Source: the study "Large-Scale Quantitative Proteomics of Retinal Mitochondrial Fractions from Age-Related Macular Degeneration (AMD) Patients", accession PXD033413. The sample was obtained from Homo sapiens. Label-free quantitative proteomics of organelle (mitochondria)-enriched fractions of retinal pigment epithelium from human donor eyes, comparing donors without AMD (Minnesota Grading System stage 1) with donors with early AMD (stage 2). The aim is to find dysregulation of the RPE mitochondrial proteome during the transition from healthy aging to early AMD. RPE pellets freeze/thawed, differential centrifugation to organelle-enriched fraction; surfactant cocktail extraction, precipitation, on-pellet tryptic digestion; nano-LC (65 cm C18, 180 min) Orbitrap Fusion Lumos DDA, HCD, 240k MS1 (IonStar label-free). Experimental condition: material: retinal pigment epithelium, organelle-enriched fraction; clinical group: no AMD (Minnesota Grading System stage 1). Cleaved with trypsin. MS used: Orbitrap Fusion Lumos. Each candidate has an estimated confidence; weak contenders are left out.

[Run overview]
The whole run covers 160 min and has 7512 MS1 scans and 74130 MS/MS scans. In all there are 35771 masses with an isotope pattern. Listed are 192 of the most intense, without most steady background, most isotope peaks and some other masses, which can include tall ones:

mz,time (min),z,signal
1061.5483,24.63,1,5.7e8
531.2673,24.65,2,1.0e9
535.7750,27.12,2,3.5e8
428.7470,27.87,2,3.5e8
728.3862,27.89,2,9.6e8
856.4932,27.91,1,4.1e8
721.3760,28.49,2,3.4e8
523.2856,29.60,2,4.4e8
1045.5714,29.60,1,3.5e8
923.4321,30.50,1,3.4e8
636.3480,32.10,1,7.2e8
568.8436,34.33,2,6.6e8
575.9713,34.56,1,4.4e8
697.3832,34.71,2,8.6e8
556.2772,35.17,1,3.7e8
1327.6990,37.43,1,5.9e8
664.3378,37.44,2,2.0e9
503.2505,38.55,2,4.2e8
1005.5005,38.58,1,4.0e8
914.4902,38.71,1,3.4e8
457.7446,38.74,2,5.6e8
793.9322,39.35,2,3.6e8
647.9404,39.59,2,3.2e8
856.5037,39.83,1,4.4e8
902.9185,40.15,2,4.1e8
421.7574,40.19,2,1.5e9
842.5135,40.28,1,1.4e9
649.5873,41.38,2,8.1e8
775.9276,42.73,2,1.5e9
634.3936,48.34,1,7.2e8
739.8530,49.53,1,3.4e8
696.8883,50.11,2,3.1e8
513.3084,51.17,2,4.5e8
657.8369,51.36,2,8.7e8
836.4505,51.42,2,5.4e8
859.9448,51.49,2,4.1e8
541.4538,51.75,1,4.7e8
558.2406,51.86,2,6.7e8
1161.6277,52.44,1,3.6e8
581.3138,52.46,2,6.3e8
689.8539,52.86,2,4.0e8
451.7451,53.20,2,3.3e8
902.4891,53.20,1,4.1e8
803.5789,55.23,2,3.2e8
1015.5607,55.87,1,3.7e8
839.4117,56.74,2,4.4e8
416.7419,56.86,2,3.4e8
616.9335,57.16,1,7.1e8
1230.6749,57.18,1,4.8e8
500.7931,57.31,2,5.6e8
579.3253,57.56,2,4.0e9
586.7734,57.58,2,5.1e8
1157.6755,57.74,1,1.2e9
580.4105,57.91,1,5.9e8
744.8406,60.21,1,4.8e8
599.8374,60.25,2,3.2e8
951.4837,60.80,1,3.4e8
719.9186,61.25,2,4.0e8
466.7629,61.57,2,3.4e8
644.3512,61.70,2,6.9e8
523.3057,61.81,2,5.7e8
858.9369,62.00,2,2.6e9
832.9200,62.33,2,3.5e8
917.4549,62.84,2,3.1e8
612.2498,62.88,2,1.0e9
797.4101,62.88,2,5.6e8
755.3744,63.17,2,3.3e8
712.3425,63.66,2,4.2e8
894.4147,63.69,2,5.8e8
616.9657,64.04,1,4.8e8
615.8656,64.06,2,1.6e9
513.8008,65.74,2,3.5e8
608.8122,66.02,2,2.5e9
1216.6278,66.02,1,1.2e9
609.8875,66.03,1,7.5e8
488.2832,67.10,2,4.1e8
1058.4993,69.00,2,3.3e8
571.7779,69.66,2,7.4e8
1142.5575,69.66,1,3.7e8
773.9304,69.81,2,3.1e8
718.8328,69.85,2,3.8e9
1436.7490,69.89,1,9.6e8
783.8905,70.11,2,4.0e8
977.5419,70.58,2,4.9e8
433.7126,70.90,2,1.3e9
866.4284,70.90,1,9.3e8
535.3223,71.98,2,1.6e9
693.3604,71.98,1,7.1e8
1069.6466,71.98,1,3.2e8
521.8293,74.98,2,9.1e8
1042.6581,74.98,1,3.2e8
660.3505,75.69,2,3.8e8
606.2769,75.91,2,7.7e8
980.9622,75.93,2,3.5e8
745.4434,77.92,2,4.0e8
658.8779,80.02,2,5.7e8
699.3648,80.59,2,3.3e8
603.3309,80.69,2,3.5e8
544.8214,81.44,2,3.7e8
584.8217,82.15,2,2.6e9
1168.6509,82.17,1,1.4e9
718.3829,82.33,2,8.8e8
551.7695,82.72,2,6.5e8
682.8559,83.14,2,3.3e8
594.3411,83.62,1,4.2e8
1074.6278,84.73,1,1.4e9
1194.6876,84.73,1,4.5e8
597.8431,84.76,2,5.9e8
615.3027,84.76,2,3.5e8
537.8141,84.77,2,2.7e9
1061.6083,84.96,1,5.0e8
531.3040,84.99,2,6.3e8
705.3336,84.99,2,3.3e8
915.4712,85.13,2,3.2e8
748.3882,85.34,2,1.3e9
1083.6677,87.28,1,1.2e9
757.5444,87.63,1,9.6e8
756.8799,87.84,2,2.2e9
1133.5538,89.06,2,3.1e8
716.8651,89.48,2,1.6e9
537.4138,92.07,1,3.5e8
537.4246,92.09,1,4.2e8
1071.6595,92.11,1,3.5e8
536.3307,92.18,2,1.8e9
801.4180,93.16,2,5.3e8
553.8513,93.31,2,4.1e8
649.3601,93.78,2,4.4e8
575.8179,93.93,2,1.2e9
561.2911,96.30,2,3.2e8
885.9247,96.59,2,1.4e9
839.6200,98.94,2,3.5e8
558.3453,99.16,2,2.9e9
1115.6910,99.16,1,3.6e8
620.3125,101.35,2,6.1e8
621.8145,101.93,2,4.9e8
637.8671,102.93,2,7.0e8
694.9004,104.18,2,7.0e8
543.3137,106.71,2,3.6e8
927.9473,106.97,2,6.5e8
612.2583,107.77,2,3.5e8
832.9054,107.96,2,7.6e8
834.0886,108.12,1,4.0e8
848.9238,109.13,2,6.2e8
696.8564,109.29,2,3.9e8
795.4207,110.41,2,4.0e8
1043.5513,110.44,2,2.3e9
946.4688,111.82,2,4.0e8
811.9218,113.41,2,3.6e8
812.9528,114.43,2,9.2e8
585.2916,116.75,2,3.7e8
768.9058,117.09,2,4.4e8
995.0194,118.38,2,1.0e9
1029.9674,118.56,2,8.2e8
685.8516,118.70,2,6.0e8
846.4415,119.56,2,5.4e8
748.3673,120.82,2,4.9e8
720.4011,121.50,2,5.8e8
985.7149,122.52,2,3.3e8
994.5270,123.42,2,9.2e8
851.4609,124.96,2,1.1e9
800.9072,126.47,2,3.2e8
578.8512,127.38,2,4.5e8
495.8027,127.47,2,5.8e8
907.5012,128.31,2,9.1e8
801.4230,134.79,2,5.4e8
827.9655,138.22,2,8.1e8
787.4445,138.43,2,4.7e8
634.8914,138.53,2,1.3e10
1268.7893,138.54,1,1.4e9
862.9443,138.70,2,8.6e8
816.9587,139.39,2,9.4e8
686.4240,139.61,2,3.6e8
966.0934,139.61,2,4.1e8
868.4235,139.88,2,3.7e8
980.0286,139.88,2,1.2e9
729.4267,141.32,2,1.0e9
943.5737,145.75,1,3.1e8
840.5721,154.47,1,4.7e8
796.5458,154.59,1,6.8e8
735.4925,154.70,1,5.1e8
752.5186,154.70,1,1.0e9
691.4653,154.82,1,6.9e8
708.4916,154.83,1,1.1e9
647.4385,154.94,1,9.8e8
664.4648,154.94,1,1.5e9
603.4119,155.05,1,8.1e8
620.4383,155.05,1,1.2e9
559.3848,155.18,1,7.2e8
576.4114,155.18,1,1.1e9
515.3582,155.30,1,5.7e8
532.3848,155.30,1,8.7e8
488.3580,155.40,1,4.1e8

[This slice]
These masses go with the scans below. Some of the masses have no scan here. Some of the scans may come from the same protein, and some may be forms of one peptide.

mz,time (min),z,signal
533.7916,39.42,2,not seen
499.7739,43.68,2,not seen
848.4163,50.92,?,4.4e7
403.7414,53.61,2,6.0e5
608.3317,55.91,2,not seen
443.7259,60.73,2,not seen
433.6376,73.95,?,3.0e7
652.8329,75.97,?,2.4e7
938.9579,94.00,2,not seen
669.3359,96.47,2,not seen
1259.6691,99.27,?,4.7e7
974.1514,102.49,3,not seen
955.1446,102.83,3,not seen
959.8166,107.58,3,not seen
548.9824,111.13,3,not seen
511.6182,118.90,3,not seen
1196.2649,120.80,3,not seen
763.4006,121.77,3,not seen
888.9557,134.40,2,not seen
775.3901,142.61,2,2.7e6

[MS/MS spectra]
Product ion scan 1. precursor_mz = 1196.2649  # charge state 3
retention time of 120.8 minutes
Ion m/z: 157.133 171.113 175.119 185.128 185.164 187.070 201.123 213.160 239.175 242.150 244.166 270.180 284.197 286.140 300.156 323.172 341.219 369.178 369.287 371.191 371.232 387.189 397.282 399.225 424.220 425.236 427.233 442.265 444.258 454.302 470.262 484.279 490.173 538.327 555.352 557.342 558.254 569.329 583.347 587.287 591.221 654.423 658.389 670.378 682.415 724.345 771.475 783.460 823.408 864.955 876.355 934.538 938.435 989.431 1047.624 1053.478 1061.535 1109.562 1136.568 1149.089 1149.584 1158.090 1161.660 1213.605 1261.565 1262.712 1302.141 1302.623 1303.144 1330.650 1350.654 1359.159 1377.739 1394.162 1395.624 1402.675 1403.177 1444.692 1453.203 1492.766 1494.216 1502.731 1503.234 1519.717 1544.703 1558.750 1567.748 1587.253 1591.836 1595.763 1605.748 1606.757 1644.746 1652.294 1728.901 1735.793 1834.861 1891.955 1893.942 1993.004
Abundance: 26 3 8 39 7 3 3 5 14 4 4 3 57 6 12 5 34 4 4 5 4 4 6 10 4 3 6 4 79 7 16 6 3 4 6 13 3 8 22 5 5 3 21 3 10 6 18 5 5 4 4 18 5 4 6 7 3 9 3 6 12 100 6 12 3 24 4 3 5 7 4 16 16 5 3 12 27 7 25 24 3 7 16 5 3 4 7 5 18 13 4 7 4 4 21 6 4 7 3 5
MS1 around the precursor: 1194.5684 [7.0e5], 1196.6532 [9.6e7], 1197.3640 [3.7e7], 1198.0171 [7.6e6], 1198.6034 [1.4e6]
Labelled peaks: y_1 +R at 175.119; y_4 +PTA at 444.258; y_5 +I at 557.342; y_6 +T at 658.389; y_7 +L at 771.475; y_8 +Y at 934.538; y_9 +L at 1047.624; y_10 +N at 1161.660; y_11 +T at 1262.712; y_12 +D at 1377.739; y_13 +D at 1492.766; y_14 +V at 1591.836; y_15 +H at 1728.901; y_15^2 at 864.955; y_16 +Y at 1891.955; y_17 +T at 1993.004; y_19^2 +PQ at 1109.562; y_20^2 +P at 1158.090; y_22^2 +C[+57.0215]Q at 1302.141; y_23^2 +G at 1330.650; y_24^2 +G at 1359.159; y_25^2 +S at 1402.675; y_26^2 +T at 1453.203; y_27^2 +V at 1502.731; y_29^2 +GE at 1595.763; y_30^2 +I at 1652.294; b_2 +AL at 185.128; b_3 +V at 284.197; b_4 +I at 397.282; b_5 +G at 454.302; b_6 +E at 583.347; b_7 +V at 682.415; b_8 +T at 783.460; y_4-NH3 at 427.233; y_20-H2O^2 at 1149.089; y_20-NH3^2 at 1149.584; y_21-NH3^2 at 1213.605; y_24-NH3^2 at 1350.654; y_25-NH3^2 at 1394.162; y_26-NH3^2 at 1444.692; y_27-NH3^2 at 1494.216; y_28-NH3^2 at 1558.750; y_29-NH3^2 at 1587.253; a_2 at 157.133; a_4 at 369.287; a_6 at 555.352; a_7 at 654.423; internal-IG at 171.113; internal-LV-CO at 185.164; internal-GE at 187.070; internal-VT at 201.123; internal-LV at 213.160; internal-VIG at 270.180; internal-GEV at 286.140; internal-IGE at 300.156; internal-QPP at 323.172; internal-GEVT at 387.189; internal-VIGE at 399.225; internal-PPQT at 424.220; internal-PPQTY at 587.287; internal-PPQTYH at 724.345; y_25^2 13C at 1403.177; y_27^2 13C at 1503.234
Peptide matches:
1) ALVIGEVTSGGC[+57.0215]QPPQTYHVDDTNLYLTIPTAR (very high)
Source protein: Retinol-binding protein 3 (RBP3, P10745)

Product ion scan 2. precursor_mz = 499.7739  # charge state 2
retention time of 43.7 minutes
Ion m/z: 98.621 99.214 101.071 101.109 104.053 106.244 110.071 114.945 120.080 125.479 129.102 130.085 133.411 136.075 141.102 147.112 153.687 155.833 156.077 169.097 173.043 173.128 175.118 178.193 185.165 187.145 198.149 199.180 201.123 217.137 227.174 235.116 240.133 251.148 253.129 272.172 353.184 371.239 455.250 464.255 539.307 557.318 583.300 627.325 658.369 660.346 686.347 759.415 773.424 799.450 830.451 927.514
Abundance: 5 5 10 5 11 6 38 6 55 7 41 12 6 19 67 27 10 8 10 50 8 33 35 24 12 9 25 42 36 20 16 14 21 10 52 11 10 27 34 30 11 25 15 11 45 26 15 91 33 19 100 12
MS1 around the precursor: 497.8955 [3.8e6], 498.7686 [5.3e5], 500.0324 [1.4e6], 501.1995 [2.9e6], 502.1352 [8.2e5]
Labelled peaks: y_1 +R at 175.118; y_3 +PV at 371.239; y_4 +W at 557.318; y_5 +T at 658.369; y_6 +T at 759.415; y_7 +A at 830.451; y_8^2 +P at 464.255; b_2 +AP at 169.097; b_3 +A at 240.133; y_4-H2O at 539.307; y_8-H2O^2 at 455.250; a_2 at 141.102
Peptide matches:
1) APATTWPVR (very high)
Source protein: Armadillo repeat-containing X-linked protein 1 (ARMCX1, Q9P291)

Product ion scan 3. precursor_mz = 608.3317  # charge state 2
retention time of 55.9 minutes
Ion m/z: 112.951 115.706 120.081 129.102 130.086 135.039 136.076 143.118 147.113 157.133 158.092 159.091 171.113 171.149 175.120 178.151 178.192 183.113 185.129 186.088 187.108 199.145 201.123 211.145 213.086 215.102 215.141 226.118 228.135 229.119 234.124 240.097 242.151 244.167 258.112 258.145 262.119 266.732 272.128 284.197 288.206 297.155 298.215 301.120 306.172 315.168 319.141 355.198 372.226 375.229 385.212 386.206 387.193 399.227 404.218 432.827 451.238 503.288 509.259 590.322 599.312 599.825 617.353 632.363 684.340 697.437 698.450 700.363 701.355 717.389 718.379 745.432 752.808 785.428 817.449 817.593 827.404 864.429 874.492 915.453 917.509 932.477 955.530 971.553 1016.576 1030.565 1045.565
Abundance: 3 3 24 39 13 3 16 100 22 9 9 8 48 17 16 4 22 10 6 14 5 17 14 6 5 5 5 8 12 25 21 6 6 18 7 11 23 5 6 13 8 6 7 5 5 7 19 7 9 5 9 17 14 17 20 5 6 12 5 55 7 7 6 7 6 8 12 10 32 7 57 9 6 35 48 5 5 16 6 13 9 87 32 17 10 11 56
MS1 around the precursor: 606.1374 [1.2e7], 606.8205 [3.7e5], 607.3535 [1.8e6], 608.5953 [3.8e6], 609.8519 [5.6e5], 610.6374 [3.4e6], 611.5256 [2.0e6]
Labelled peaks: y_1 +K at 147.113; y_3 +QE at 404.218; y_4 +V at 503.288; y_5 +S at 590.322; y_6 +Q at 718.379; y_7 +V at 817.449; y_8 +D at 932.477; y_9 +L at 1045.565; b_2 +GI at 171.113; b_3 +L at 284.197; b_4 +D at 399.227; y_1-H2O at 129.102; y_1-NH3 at 130.086; y_2-H2O at 258.145; y_3-H2O at 386.206; y_3-NH3 at 387.193; y_6-H2O at 700.363; y_6-NH3 at 701.355; y_8-NH3 at 915.453; a_2 at 143.118; p-NH3^2 at 599.825; internal-SV at 187.108; internal-LD-CO at 201.123; internal-VQ at 228.135; internal-LD at 229.119; internal-QE at 258.112; internal-VQS at 315.168
Peptide matches:
1) GILDVQSVQEK (very high)
Source protein: Small VCP/p97-interacting protein (SVIP, Q8NHG7)
Likely co-fragmented peptide: NFGIGQDIQPK, 2+, precursor 608.82. Ions: y_2 at 244.167; b_2 at 262.119; b_3 at 319.141; y_3 at 372.226; y_7 at 785.428; y_9 at 955.530

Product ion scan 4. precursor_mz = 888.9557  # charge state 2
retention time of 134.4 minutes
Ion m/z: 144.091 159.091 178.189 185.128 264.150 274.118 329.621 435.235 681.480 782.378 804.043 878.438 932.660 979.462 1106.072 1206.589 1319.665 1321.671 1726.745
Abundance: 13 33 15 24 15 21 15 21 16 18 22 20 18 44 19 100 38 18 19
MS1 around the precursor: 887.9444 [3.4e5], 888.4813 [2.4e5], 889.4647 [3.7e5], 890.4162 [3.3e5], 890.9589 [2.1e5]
Labelled peaks: y_3 +PYR at 435.235; y_7 at 979.462; y_9 +NL at 1206.589; y_10 +I at 1319.665; b_2 +LA at 185.128; internal-SW at 274.118; imm. W at 159.091
Peptide matches:
1) LASWINLTEQWPYR (high)
Source protein: Kinase D-interacting substrate of 220 kDa (KIDINS220, Q9ULH0)

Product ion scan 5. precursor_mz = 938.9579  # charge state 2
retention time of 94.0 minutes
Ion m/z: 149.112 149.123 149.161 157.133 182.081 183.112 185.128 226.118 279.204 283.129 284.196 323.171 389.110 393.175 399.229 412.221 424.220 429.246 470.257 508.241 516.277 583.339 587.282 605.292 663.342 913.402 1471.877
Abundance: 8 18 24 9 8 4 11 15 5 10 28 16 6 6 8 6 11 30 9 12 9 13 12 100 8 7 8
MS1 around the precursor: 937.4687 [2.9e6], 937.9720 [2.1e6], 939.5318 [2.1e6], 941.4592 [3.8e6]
Against scan 1, this peptide measures about 1709.87 Da lighter. Recurring here: scan 1's b_2, b_3 and b_6. Moved by the same mass: that scan's y_16 to 182.081 (y_1 here), y_17 to 283.129 (y_2 here).
Labelled peaks: y_1 +Y at 182.081; y_2 +T at 283.129; y_4 +PQ at 508.241; y_5 +P at 605.292; b_2 +AL at 185.128; b_3 +V at 284.196; b_6 +IGE at 583.339; y_3-H2O at 393.175; y_5-H2O at 587.282; a_2 at 157.133; internal-QP at 226.118; internal-QPP at 323.171; internal-PPQT at 424.220
Peptide matches:
1) ALVIGEVTSGGC[+57.0215]QPPQTY (high)
Source protein: Retinol-binding protein 3 (RBP3, P10745)

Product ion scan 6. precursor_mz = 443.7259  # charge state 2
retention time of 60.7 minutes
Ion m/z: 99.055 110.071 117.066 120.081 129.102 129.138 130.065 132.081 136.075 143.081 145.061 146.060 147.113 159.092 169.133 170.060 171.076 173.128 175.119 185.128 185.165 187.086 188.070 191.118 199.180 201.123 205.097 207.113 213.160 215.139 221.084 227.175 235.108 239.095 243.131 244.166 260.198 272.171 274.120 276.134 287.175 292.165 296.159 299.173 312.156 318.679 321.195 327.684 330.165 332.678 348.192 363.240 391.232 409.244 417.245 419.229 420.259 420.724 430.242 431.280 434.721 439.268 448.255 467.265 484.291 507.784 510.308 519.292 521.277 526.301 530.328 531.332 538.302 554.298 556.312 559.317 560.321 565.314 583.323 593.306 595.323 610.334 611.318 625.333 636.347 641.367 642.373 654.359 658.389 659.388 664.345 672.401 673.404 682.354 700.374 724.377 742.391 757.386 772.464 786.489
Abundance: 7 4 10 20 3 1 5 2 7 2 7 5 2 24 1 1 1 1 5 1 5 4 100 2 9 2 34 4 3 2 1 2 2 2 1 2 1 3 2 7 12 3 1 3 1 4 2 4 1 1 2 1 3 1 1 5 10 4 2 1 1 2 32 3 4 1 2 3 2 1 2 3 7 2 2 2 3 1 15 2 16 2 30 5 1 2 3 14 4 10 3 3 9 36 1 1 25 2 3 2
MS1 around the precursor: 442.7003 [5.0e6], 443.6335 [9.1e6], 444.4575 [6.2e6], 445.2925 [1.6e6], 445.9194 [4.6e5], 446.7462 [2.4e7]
Labelled peaks: y_1 +K at 147.113; y_2 +P at 244.166; y_3 +F at 391.232; y_4 +G at 448.255; y_5 +Y at 611.318; y_6 +A at 682.354; b_2 +GF at 205.097; b_3 +A at 276.134; y_1-H2O at 129.102; y_4-H2O at 430.242; b_2-H2O at 187.086; p-H2O^2 at 434.721; imm. F at 120.081; imm. Y at 136.075
Peptide matches:
1) GFAYGFPK (very high)
Source protein: Monocarboxylate transporter 3 (SLC16A8, O95907)

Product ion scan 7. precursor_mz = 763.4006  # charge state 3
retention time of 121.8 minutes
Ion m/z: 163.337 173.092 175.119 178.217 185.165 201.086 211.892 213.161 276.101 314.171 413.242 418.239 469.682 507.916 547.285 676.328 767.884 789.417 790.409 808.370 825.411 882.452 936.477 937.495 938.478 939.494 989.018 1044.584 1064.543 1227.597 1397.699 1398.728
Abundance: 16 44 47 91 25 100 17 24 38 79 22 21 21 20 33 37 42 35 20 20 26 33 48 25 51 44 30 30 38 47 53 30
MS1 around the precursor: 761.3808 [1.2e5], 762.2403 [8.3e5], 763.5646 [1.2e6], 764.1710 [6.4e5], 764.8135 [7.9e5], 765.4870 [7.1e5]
Labelled peaks: y_1 +R at 175.119; y_3 +KD at 418.239; y_4 +E at 547.285; y_5 +E at 676.328; y_6 +L at 789.417; y_7 +F at 936.477; y_8 +Q at 1064.543; y_9 +Y at 1227.597; y_11 +GL at 1397.699; y_12^2 +H at 767.884; y_13^2 +D at 825.411; y_15^2 +LL at 938.478; b_2 +AE at 201.086; b_3 +L at 314.171; b_4 +V at 413.242; a_2 at 173.092; internal-LV-CO at 185.165; internal-LV at 213.161
Peptide matches:
1) AELVLLDHGLYQFLEEKDR (very high)
Source protein: Uncharacterized aarF domain-containing protein kinase 5 (ADCK5, Q3MIX3)

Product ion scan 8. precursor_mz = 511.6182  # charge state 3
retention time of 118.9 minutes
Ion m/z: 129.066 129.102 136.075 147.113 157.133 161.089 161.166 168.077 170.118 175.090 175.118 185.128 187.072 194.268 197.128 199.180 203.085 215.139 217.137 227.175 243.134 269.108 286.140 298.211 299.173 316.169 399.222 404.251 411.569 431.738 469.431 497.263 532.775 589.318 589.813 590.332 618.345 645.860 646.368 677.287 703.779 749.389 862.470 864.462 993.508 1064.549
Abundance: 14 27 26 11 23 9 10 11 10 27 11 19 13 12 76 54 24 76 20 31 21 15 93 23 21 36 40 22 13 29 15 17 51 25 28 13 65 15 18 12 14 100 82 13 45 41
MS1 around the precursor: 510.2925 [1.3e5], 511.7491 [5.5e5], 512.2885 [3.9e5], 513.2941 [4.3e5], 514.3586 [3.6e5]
Labelled peaks: y_1 +K at 147.113; y_3 +KE at 404.251; y_5 +VD at 618.345; y_6 +M at 749.389; y_7 +L at 862.470; y_7^2 at 431.738; y_8 +M at 993.508; y_8^2 at 497.263; y_9 +A at 1064.549; y_9^2 at 532.775; y_10^2 +L at 589.318; y_11^2 +L at 645.860; b_2 +EI at 243.134; y_1-H2O at 129.102; a_2 at 215.139; internal-LA-CO at 157.133; internal-AM-CO at 175.090; internal-LA at 185.128; internal-IL-CO at 199.180; internal-AM at 203.085; internal-IL at 227.175; internal-LLA at 298.211; internal-LAM at 316.169
Peptide matches:
1) EILLAMLMVDKEK (very high)
Source protein: Calmodulin-like protein 4 (CALML4, Q96GE6)

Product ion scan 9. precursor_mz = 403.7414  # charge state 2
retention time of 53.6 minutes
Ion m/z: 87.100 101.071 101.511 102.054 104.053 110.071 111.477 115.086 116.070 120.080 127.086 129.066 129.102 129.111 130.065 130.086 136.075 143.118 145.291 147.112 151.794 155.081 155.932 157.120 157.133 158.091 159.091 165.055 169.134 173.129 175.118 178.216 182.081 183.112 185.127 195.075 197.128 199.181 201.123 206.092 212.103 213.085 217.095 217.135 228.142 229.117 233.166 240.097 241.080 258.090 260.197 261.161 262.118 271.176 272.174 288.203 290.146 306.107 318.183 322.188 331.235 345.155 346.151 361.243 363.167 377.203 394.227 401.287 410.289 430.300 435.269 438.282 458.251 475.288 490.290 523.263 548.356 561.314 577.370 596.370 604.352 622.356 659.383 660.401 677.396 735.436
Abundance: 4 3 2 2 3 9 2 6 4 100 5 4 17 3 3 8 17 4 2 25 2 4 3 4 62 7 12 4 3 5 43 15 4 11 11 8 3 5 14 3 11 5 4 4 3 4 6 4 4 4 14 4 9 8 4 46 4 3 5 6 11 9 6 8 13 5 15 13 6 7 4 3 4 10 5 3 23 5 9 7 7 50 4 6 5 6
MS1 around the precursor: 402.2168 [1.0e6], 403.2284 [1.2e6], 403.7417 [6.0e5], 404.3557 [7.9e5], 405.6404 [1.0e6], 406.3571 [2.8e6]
Labelled peaks: y_1 +K at 147.112; y_2 +L at 260.197; y_3 +T at 361.243; y_4 +N at 475.288; y_5 +F at 622.356; y_6 +L at 735.436; b_2 +AL at 185.127; y_1-H2O at 129.102; y_1-NH3 at 130.086; a_2 at 157.133; internal-FNT-H2O at 345.155; internal-FNT at 363.167; imm. F at 120.080
Peptide matches:
1) ALFNTLK (very high)
Source protein: Armadillo repeat-containing X-linked protein 1 (ARMCX1, Q9P291)

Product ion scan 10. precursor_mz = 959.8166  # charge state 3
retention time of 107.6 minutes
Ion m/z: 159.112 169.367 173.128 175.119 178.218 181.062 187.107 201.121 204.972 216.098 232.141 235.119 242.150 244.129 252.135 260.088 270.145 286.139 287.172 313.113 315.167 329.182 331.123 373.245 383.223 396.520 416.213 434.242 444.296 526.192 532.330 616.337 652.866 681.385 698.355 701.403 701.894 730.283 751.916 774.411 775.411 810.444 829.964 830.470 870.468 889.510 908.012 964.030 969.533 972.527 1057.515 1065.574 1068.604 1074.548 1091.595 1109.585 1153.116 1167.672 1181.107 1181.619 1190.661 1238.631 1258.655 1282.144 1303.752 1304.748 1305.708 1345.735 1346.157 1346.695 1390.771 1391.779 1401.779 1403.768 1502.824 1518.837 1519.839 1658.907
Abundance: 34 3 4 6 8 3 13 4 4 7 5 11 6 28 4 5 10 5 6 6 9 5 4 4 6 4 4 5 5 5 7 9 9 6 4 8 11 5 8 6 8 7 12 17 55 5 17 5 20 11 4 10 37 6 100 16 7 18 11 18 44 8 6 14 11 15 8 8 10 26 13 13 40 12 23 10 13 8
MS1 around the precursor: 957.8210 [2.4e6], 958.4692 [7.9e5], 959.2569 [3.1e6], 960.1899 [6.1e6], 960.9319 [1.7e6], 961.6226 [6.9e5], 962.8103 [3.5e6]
Labelled peaks: y_1 +R at 175.119; y_5^2 at 287.172; y_8 +PAE at 870.468; y_9 +V at 969.533; y_10 +V at 1068.604; y_11 +V at 1167.672; y_12 +H at 1304.748; y_12^2 at 652.866; y_13 +P at 1401.779; y_13^2 at 701.403; y_14 +T at 1502.824; y_14^2 at 751.916; y_16 +GV at 1658.907; y_16^2 at 829.964; y_18^2 +GV at 908.012; y_19^2 +E at 972.527; y_20^2 +W at 1065.574; y_23^2 +GSS at 1181.107; y_24^2 +D at 1238.631; y_25^2 +S at 1282.144; y_27^2 +GA at 1346.157; b_2 +SV at 187.107; b_3 +G at 244.129; b_4 +A at 315.167; y_19-NH3^2 at 964.030; a_2 at 159.112; internal-GAS at 216.098; internal-PH at 235.119; internal-SDG at 260.088; internal-EGV at 286.139; internal-GASD at 331.123; y_16^2 13C at 830.470; y_23^2 13C at 1181.619
Peptide matches:
1) SVGASDGSSWEGVGVTPHVVVPAEE[+14.0157]ALAR (very low)
2) SVGASDGSSWEGVGVTPHVVVPAE[+14.0157]EALAR (very low)
3) SVGASDGSSWEGVGVTPHVVVPAEEALAR[+14.0157] (very low)
Too few site-determining ions to place the modification firmly.
Source protein: Retinol-binding protein 3 (RBP3, P10745), if the peptide is right

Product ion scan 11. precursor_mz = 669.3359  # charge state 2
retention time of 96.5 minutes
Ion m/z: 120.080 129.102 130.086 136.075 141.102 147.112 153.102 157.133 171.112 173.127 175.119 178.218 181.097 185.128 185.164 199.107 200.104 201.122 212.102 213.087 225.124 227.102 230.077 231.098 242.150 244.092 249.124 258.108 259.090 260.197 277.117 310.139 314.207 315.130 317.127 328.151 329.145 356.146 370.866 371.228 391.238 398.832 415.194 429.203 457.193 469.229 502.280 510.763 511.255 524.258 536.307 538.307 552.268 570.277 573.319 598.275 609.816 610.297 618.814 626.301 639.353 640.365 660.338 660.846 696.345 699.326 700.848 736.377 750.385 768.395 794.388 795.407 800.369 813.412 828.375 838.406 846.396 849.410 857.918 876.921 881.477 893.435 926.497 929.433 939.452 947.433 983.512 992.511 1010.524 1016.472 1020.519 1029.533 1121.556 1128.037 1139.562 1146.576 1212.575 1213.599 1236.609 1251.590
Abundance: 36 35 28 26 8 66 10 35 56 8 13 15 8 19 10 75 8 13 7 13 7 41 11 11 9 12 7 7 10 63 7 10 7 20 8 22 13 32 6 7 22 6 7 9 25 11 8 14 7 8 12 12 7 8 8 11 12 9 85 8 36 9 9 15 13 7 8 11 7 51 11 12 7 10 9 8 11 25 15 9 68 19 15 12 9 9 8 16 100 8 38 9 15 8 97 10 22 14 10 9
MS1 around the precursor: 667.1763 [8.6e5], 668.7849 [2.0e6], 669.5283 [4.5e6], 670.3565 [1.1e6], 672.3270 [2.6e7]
Labelled peaks: y_1 +K at 147.112; y_2 +L at 260.197; y_3 +M at 391.238; y_4 +F at 538.307; y_5 +T at 639.353; y_6 +E at 768.395; y_7 +L at 881.477; y_8 +E at 1010.524; y_9 +E at 1139.562; y_10 +P at 1236.609; y_10^2 at 618.814; b_2 +TP at 199.107; b_3 +E at 328.151; b_4 +E at 457.193; b_5 +L at 570.277; b_6 +E at 699.326; b_7 +T at 800.369; b_8 +F at 947.433; y_1-H2O at 129.102; y_1-NH3 at 130.086; y_6-H2O at 750.385; y_8-H2O at 992.511; y_9-H2O at 1121.556; y_10-NH3^2 at 610.297; b_2-H2O at 181.097; b_3-H2O at 310.139; b_5-H2O at 552.268; b_8-H2O at 929.433; a_2 at 171.112; p-H2O^2 at 660.338; internal-ET-H2O at 213.087; internal-PE at 227.102; internal-ET at 231.098; internal-TF at 249.124; internal-EE at 259.090; internal-PEE at 356.146; internal-PEEL at 469.229; internal-PEELE at 598.275; imm. F at 120.080
Peptide matches:
1) TPEELETFMLK (very high)
Source protein: Proton-coupled zinc antiporter SLC30A9, mitochondrial (SLC30A9, Q6PML9)

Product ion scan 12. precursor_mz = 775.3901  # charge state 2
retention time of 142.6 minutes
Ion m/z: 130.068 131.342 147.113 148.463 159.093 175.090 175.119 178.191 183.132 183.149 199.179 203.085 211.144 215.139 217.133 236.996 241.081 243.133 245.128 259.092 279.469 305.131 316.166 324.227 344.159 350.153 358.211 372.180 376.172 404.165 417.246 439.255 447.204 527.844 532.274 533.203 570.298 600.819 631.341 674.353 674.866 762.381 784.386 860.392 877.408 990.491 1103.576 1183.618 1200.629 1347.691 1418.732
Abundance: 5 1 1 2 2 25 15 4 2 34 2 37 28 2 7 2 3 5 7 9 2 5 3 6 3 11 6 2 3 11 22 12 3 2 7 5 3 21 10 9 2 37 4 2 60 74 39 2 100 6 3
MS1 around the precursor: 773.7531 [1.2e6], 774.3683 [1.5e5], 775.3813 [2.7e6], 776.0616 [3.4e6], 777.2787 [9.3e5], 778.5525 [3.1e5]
Labelled peaks: y_1 +R at 175.119; y_3 +LE at 417.246; y_4 +D at 532.274; y_5 +V at 631.341; y_6 +M at 762.381; y_7 +D at 877.408; y_8 +L at 990.491; y_9 +L at 1103.576; y_10 +P at 1200.629; y_10^2 at 600.819; y_11 +F at 1347.691; y_11^2 at 674.353; y_12 +A at 1418.732; b_2 +MA at 203.085; b_3 +F at 350.153; b_4 +P at 447.204; a_2 at 175.090; internal-PL-CO at 183.149; internal-PL at 211.144; internal-LE-CO at 215.139; internal-FP-CO at 217.133; internal-LE at 243.133; internal-FP at 245.128; internal-AFP at 316.166; internal-PLL at 324.227; internal-FPL at 358.211; internal-PLLD at 439.255; internal-PLLDM at 570.298
Peptide matches:
1) MAFPLLDMVDLER (very high)
Source protein: Haloacid dehalogenase-like hydrolase domain-containing 5 (HDHD5, Q9BXW7)

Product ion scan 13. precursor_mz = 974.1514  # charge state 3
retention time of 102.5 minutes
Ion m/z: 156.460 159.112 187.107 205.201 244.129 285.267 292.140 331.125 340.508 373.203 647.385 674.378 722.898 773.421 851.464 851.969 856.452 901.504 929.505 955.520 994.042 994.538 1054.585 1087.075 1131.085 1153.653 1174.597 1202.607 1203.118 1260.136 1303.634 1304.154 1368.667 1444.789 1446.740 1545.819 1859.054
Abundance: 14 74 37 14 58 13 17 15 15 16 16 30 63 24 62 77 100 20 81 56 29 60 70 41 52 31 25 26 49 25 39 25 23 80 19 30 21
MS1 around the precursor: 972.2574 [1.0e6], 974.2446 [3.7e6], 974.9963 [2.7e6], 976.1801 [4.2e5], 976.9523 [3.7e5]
Labelled peaks: y_8 at 856.452; y_9 +V at 955.520; y_10 +V at 1054.585; y_11 +V at 1153.653; y_12^2 +H[+57.0215] at 674.378; y_13 +P at 1444.789; y_13^2 at 722.898; y_14 +T at 1545.819; y_14^2 at 773.421; y_16^2 +GV at 851.464; y_18^2 +GV at 929.505; y_19^2 +E at 994.042; y_20^2 +W at 1087.075; y_23^2 +GSS at 1202.607; y_24^2 +D at 1260.136; y_25^2 +S at 1303.634; b_2 +SV at 187.107; b_3 +G at 244.129; a_2 at 159.112; internal-PH[+57.0215] at 292.140; internal-GASD at 331.125; y_16^2 13C at 851.969; y_19^2 13C at 994.538; y_23^2 13C at 1203.118
Peptide matches:
1) SVGASDGSSWEGVGVTPH[+57.0215]VVVPAEEALAR (high)
Source protein: Retinol-binding protein 3 (RBP3, P10745)

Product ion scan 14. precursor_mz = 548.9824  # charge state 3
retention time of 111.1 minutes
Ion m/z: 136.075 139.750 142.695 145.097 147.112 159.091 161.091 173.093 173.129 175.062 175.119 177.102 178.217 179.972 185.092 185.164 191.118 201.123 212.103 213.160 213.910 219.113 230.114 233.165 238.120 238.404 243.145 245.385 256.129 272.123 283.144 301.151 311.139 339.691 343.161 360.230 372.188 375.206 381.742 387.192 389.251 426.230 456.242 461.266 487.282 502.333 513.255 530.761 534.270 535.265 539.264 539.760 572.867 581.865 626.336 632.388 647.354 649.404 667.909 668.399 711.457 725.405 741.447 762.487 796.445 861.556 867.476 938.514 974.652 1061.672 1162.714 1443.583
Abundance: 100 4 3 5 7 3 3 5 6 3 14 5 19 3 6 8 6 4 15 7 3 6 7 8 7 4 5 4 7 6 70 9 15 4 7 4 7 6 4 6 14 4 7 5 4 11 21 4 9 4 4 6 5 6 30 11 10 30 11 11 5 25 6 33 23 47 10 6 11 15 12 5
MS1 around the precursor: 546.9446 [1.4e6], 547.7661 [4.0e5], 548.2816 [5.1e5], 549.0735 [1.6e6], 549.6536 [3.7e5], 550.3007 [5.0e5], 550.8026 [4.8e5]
Labelled peaks: y_1 +K at 147.112; y_3 +NK at 389.251; y_4 +L at 502.333; y_5 +F at 649.404; y_6 +L at 762.487; y_6^2 at 381.742; y_7 +V at 861.556; y_8 +I at 974.652; y_9 +S at 1061.672; y_10 +T at 1162.714; y_10^2 at 581.865; y_11^2 +T at 632.388; y_12^2 +A at 667.909; y_13^2 +F at 741.447; b_2 +YF at 311.139; y_10-H2O^2 at 572.867; a_2 at 283.144; internal-AT-CO at 145.097; internal-AT at 173.093; internal-SI-CO at 173.129; internal-IV-CO at 185.164; internal-FA-CO at 191.118; internal-SI at 201.123; internal-IV at 213.160; internal-FA at 219.113; internal-NK at 243.145; internal-VLF at 360.230; internal-FLN at 375.206; imm. Y at 136.075
Peptide matches:
1) YFATTSIVLFLNKK (very high)
Source protein: Guanine nucleotide-binding protein G(t) subunit alpha-1 (GNAT1, P11488)

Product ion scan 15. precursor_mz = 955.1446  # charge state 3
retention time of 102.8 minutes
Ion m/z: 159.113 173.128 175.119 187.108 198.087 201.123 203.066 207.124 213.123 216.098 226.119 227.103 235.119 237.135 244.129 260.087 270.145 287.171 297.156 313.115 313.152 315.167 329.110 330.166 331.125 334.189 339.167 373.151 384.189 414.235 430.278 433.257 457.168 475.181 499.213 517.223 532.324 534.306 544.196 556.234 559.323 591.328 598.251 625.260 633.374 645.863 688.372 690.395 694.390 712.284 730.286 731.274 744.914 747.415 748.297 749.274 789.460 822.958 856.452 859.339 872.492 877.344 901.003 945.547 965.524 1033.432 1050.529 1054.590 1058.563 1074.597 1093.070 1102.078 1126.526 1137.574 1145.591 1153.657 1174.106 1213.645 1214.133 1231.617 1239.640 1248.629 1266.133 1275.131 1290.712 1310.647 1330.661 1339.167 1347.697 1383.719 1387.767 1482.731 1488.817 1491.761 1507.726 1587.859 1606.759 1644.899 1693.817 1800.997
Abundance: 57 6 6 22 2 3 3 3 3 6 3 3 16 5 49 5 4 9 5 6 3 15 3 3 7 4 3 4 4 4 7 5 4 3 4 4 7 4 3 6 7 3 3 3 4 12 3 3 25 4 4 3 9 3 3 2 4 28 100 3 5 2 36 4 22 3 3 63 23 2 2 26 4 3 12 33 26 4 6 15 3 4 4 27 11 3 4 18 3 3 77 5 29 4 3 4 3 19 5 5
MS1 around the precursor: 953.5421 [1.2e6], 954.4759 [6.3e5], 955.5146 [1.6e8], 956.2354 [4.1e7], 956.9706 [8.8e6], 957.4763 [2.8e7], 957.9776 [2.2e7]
Compared with scan 13, the neutral mass is about 57.02 Da lighter. The peaks in common include scan 13's b_2, b_3, y_8, y_10 and y_11. Shifted by that mass, divided by the ion's charge: that scan's y_12^2 to 645.863, y_13 to 1387.767, y_13^2 to 694.390, y_14 to 1488.817, y_14^2 to 744.914.
Labelled peaks: y_1 +R at 175.119; y_4 +ALA at 430.278; y_5 +E at 559.323; y_8 +PAE at 856.452; y_10 +VV at 1054.590; y_11 +V at 1153.657; y_12 +H at 1290.712; y_12^2 at 645.863; y_13 +P at 1387.767; y_13^2 at 694.390; y_14 +T at 1488.817; y_14^2 at 744.914; y_16 +GV at 1644.899; y_16^2 at 822.958; y_17^2 +V at 872.492; y_18 +G at 1800.997; y_18^2 at 901.003; y_19^2 +E at 965.524; y_20^2 +W at 1058.563; y_21^2 +S at 1102.078; y_22^2 +S at 1145.591; y_23^2 +G at 1174.106; y_24^2 +D at 1231.617; y_25^2 +S at 1275.131; y_26^2 +A at 1310.647; y_27^2 +G at 1339.167; b_2 +SV at 187.108; b_3 +G at 244.129; b_4 +A at 315.167; b_6 +SD at 517.223; y_21-H2O^2 at 1093.070; y_25-H2O^2 at 1266.133; y_27-NH3^2 at 1330.661; b_3-H2O at 226.119; b_4-H2O at 297.156; b_5-H2O at 384.189; b_6-H2O at 499.213; b_7-H2O at 556.234; a_2 at 159.113; a_4 at 287.171; internal-VT-CO at 173.128; internal-GAS-H2O at 198.087; internal-VT at 201.123; internal-SD at 203.066; internal-PH-CO at 207.124; internal-GAS at 216.098; internal-PH at 235.119; internal-HV at 237.135; internal-SDG at 260.087; internal-GASD at 331.125; internal-PHV at 334.189; internal-WEG at 373.151; internal-PHVV at 433.257; internal-PHVVV at 532.324
Peptide matches:
1) SVGASDGSSWEGVGVTPHVVVPAEEALAR (very high)
Source protein: Retinol-binding protein 3 (RBP3, P10745)

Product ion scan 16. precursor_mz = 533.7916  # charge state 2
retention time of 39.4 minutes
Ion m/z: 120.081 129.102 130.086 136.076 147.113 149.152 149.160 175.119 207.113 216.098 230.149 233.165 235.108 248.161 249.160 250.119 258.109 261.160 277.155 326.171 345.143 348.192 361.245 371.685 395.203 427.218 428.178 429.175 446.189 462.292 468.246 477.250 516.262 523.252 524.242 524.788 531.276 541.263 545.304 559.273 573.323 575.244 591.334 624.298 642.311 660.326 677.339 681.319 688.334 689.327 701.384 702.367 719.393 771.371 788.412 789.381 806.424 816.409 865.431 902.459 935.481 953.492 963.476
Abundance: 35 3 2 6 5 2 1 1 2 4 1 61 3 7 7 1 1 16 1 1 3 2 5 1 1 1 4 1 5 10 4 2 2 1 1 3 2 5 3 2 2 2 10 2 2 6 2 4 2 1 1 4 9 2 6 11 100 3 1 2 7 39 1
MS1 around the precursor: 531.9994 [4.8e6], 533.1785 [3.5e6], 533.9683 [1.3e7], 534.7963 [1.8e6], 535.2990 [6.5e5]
Labelled peaks: y_1 +K at 147.113; y_2 +T at 248.161; y_3 +L at 361.245; y_4 +T at 462.292; y_5 +E at 591.334; y_6 +Q at 719.393; y_7 +S at 806.424; y_8 +F at 953.492; y_8^2 at 477.250; b_2 +IF at 261.160; b_3 +S at 348.192; y_1-H2O at 129.102; y_1-NH3 at 130.086; y_2-H2O at 230.149; y_5-H2O at 573.323; y_6-H2O at 701.384; y_6-NH3 at 702.367; y_7-H2O at 788.412; y_7-NH3^2 at 395.203; y_8-H2O at 935.481; y_8-H2O^2 at 468.246; b_6-H2O at 688.334; b_8-H2O at 902.459; a_2 at 233.165; p-H2O^2 at 524.788; internal-FS-CO at 207.113; internal-SQ at 216.098; internal-FS at 235.108; internal-QE at 258.109; internal-SQE at 345.143; internal-SQET at 446.189; imm. F at 120.081
Peptide matches:
1) IFSQETLTK (very high)
Source protein: Prenylcysteine oxidase 1 (PCYOX1, Q9UHG3)

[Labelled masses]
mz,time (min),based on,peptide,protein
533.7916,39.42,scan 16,IFSQETLTK,PCYOX1
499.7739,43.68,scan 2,APATTWPVR,ARMCX1
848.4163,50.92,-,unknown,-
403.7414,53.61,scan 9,ALFNTLK,ARMCX1
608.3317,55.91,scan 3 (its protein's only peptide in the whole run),GILDVQSVQEK,SVIP (rests on one peptide)
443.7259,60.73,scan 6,GFAYGFPK,SLC16A8
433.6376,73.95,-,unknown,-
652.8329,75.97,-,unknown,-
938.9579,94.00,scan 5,ALVIGEVTSGGC[+57.0215]QPPQTY,RBP3
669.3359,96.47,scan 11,TPEELETFMLK,SLC30A9
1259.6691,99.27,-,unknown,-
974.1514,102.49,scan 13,SVGASDGSSWEGVGVTPH[+57.0215]VVVPAEEALAR,RBP3
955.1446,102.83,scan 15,SVGASDGSSWEGVGVTPHVVVPAEEALAR,RBP3
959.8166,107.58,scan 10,SVGASDGSSWEGVGVTPHVVVPAEE[+14.0157]ALAR (only a guess),"RBP3, if the peptide is right"
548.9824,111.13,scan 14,YFATTSIVLFLNKK,GNAT1
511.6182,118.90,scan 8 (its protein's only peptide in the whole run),EILLAMLMVDKEK,CALML4 (rests on one peptide)
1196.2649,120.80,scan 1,ALVIGEVTSGGC[+57.0215]QPPQTYHVDDTNLYLTIPTAR,RBP3
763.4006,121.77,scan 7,AELVLLDHGLYQFLEEKDR,ADCK5
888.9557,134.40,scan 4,LASWINLTEQWPYR,KIDINS220
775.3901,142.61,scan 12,MAFPLLDMVDLER,HDHD5

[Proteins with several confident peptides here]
- Scans 1, 5, 13 and 15: 3 peptides of Retinol-binding protein 3 (RBP3, P10745). These scans cover residues 1164-1225 of its 1247 residues. Scan 10 may belong here too.
- Scans 2 and 9: 2 peptides of Armadillo repeat-containing X-linked protein 1 (ARMCX1, Q9P291). These scans cover residues 110-116 and 180-188 of its 453 residues.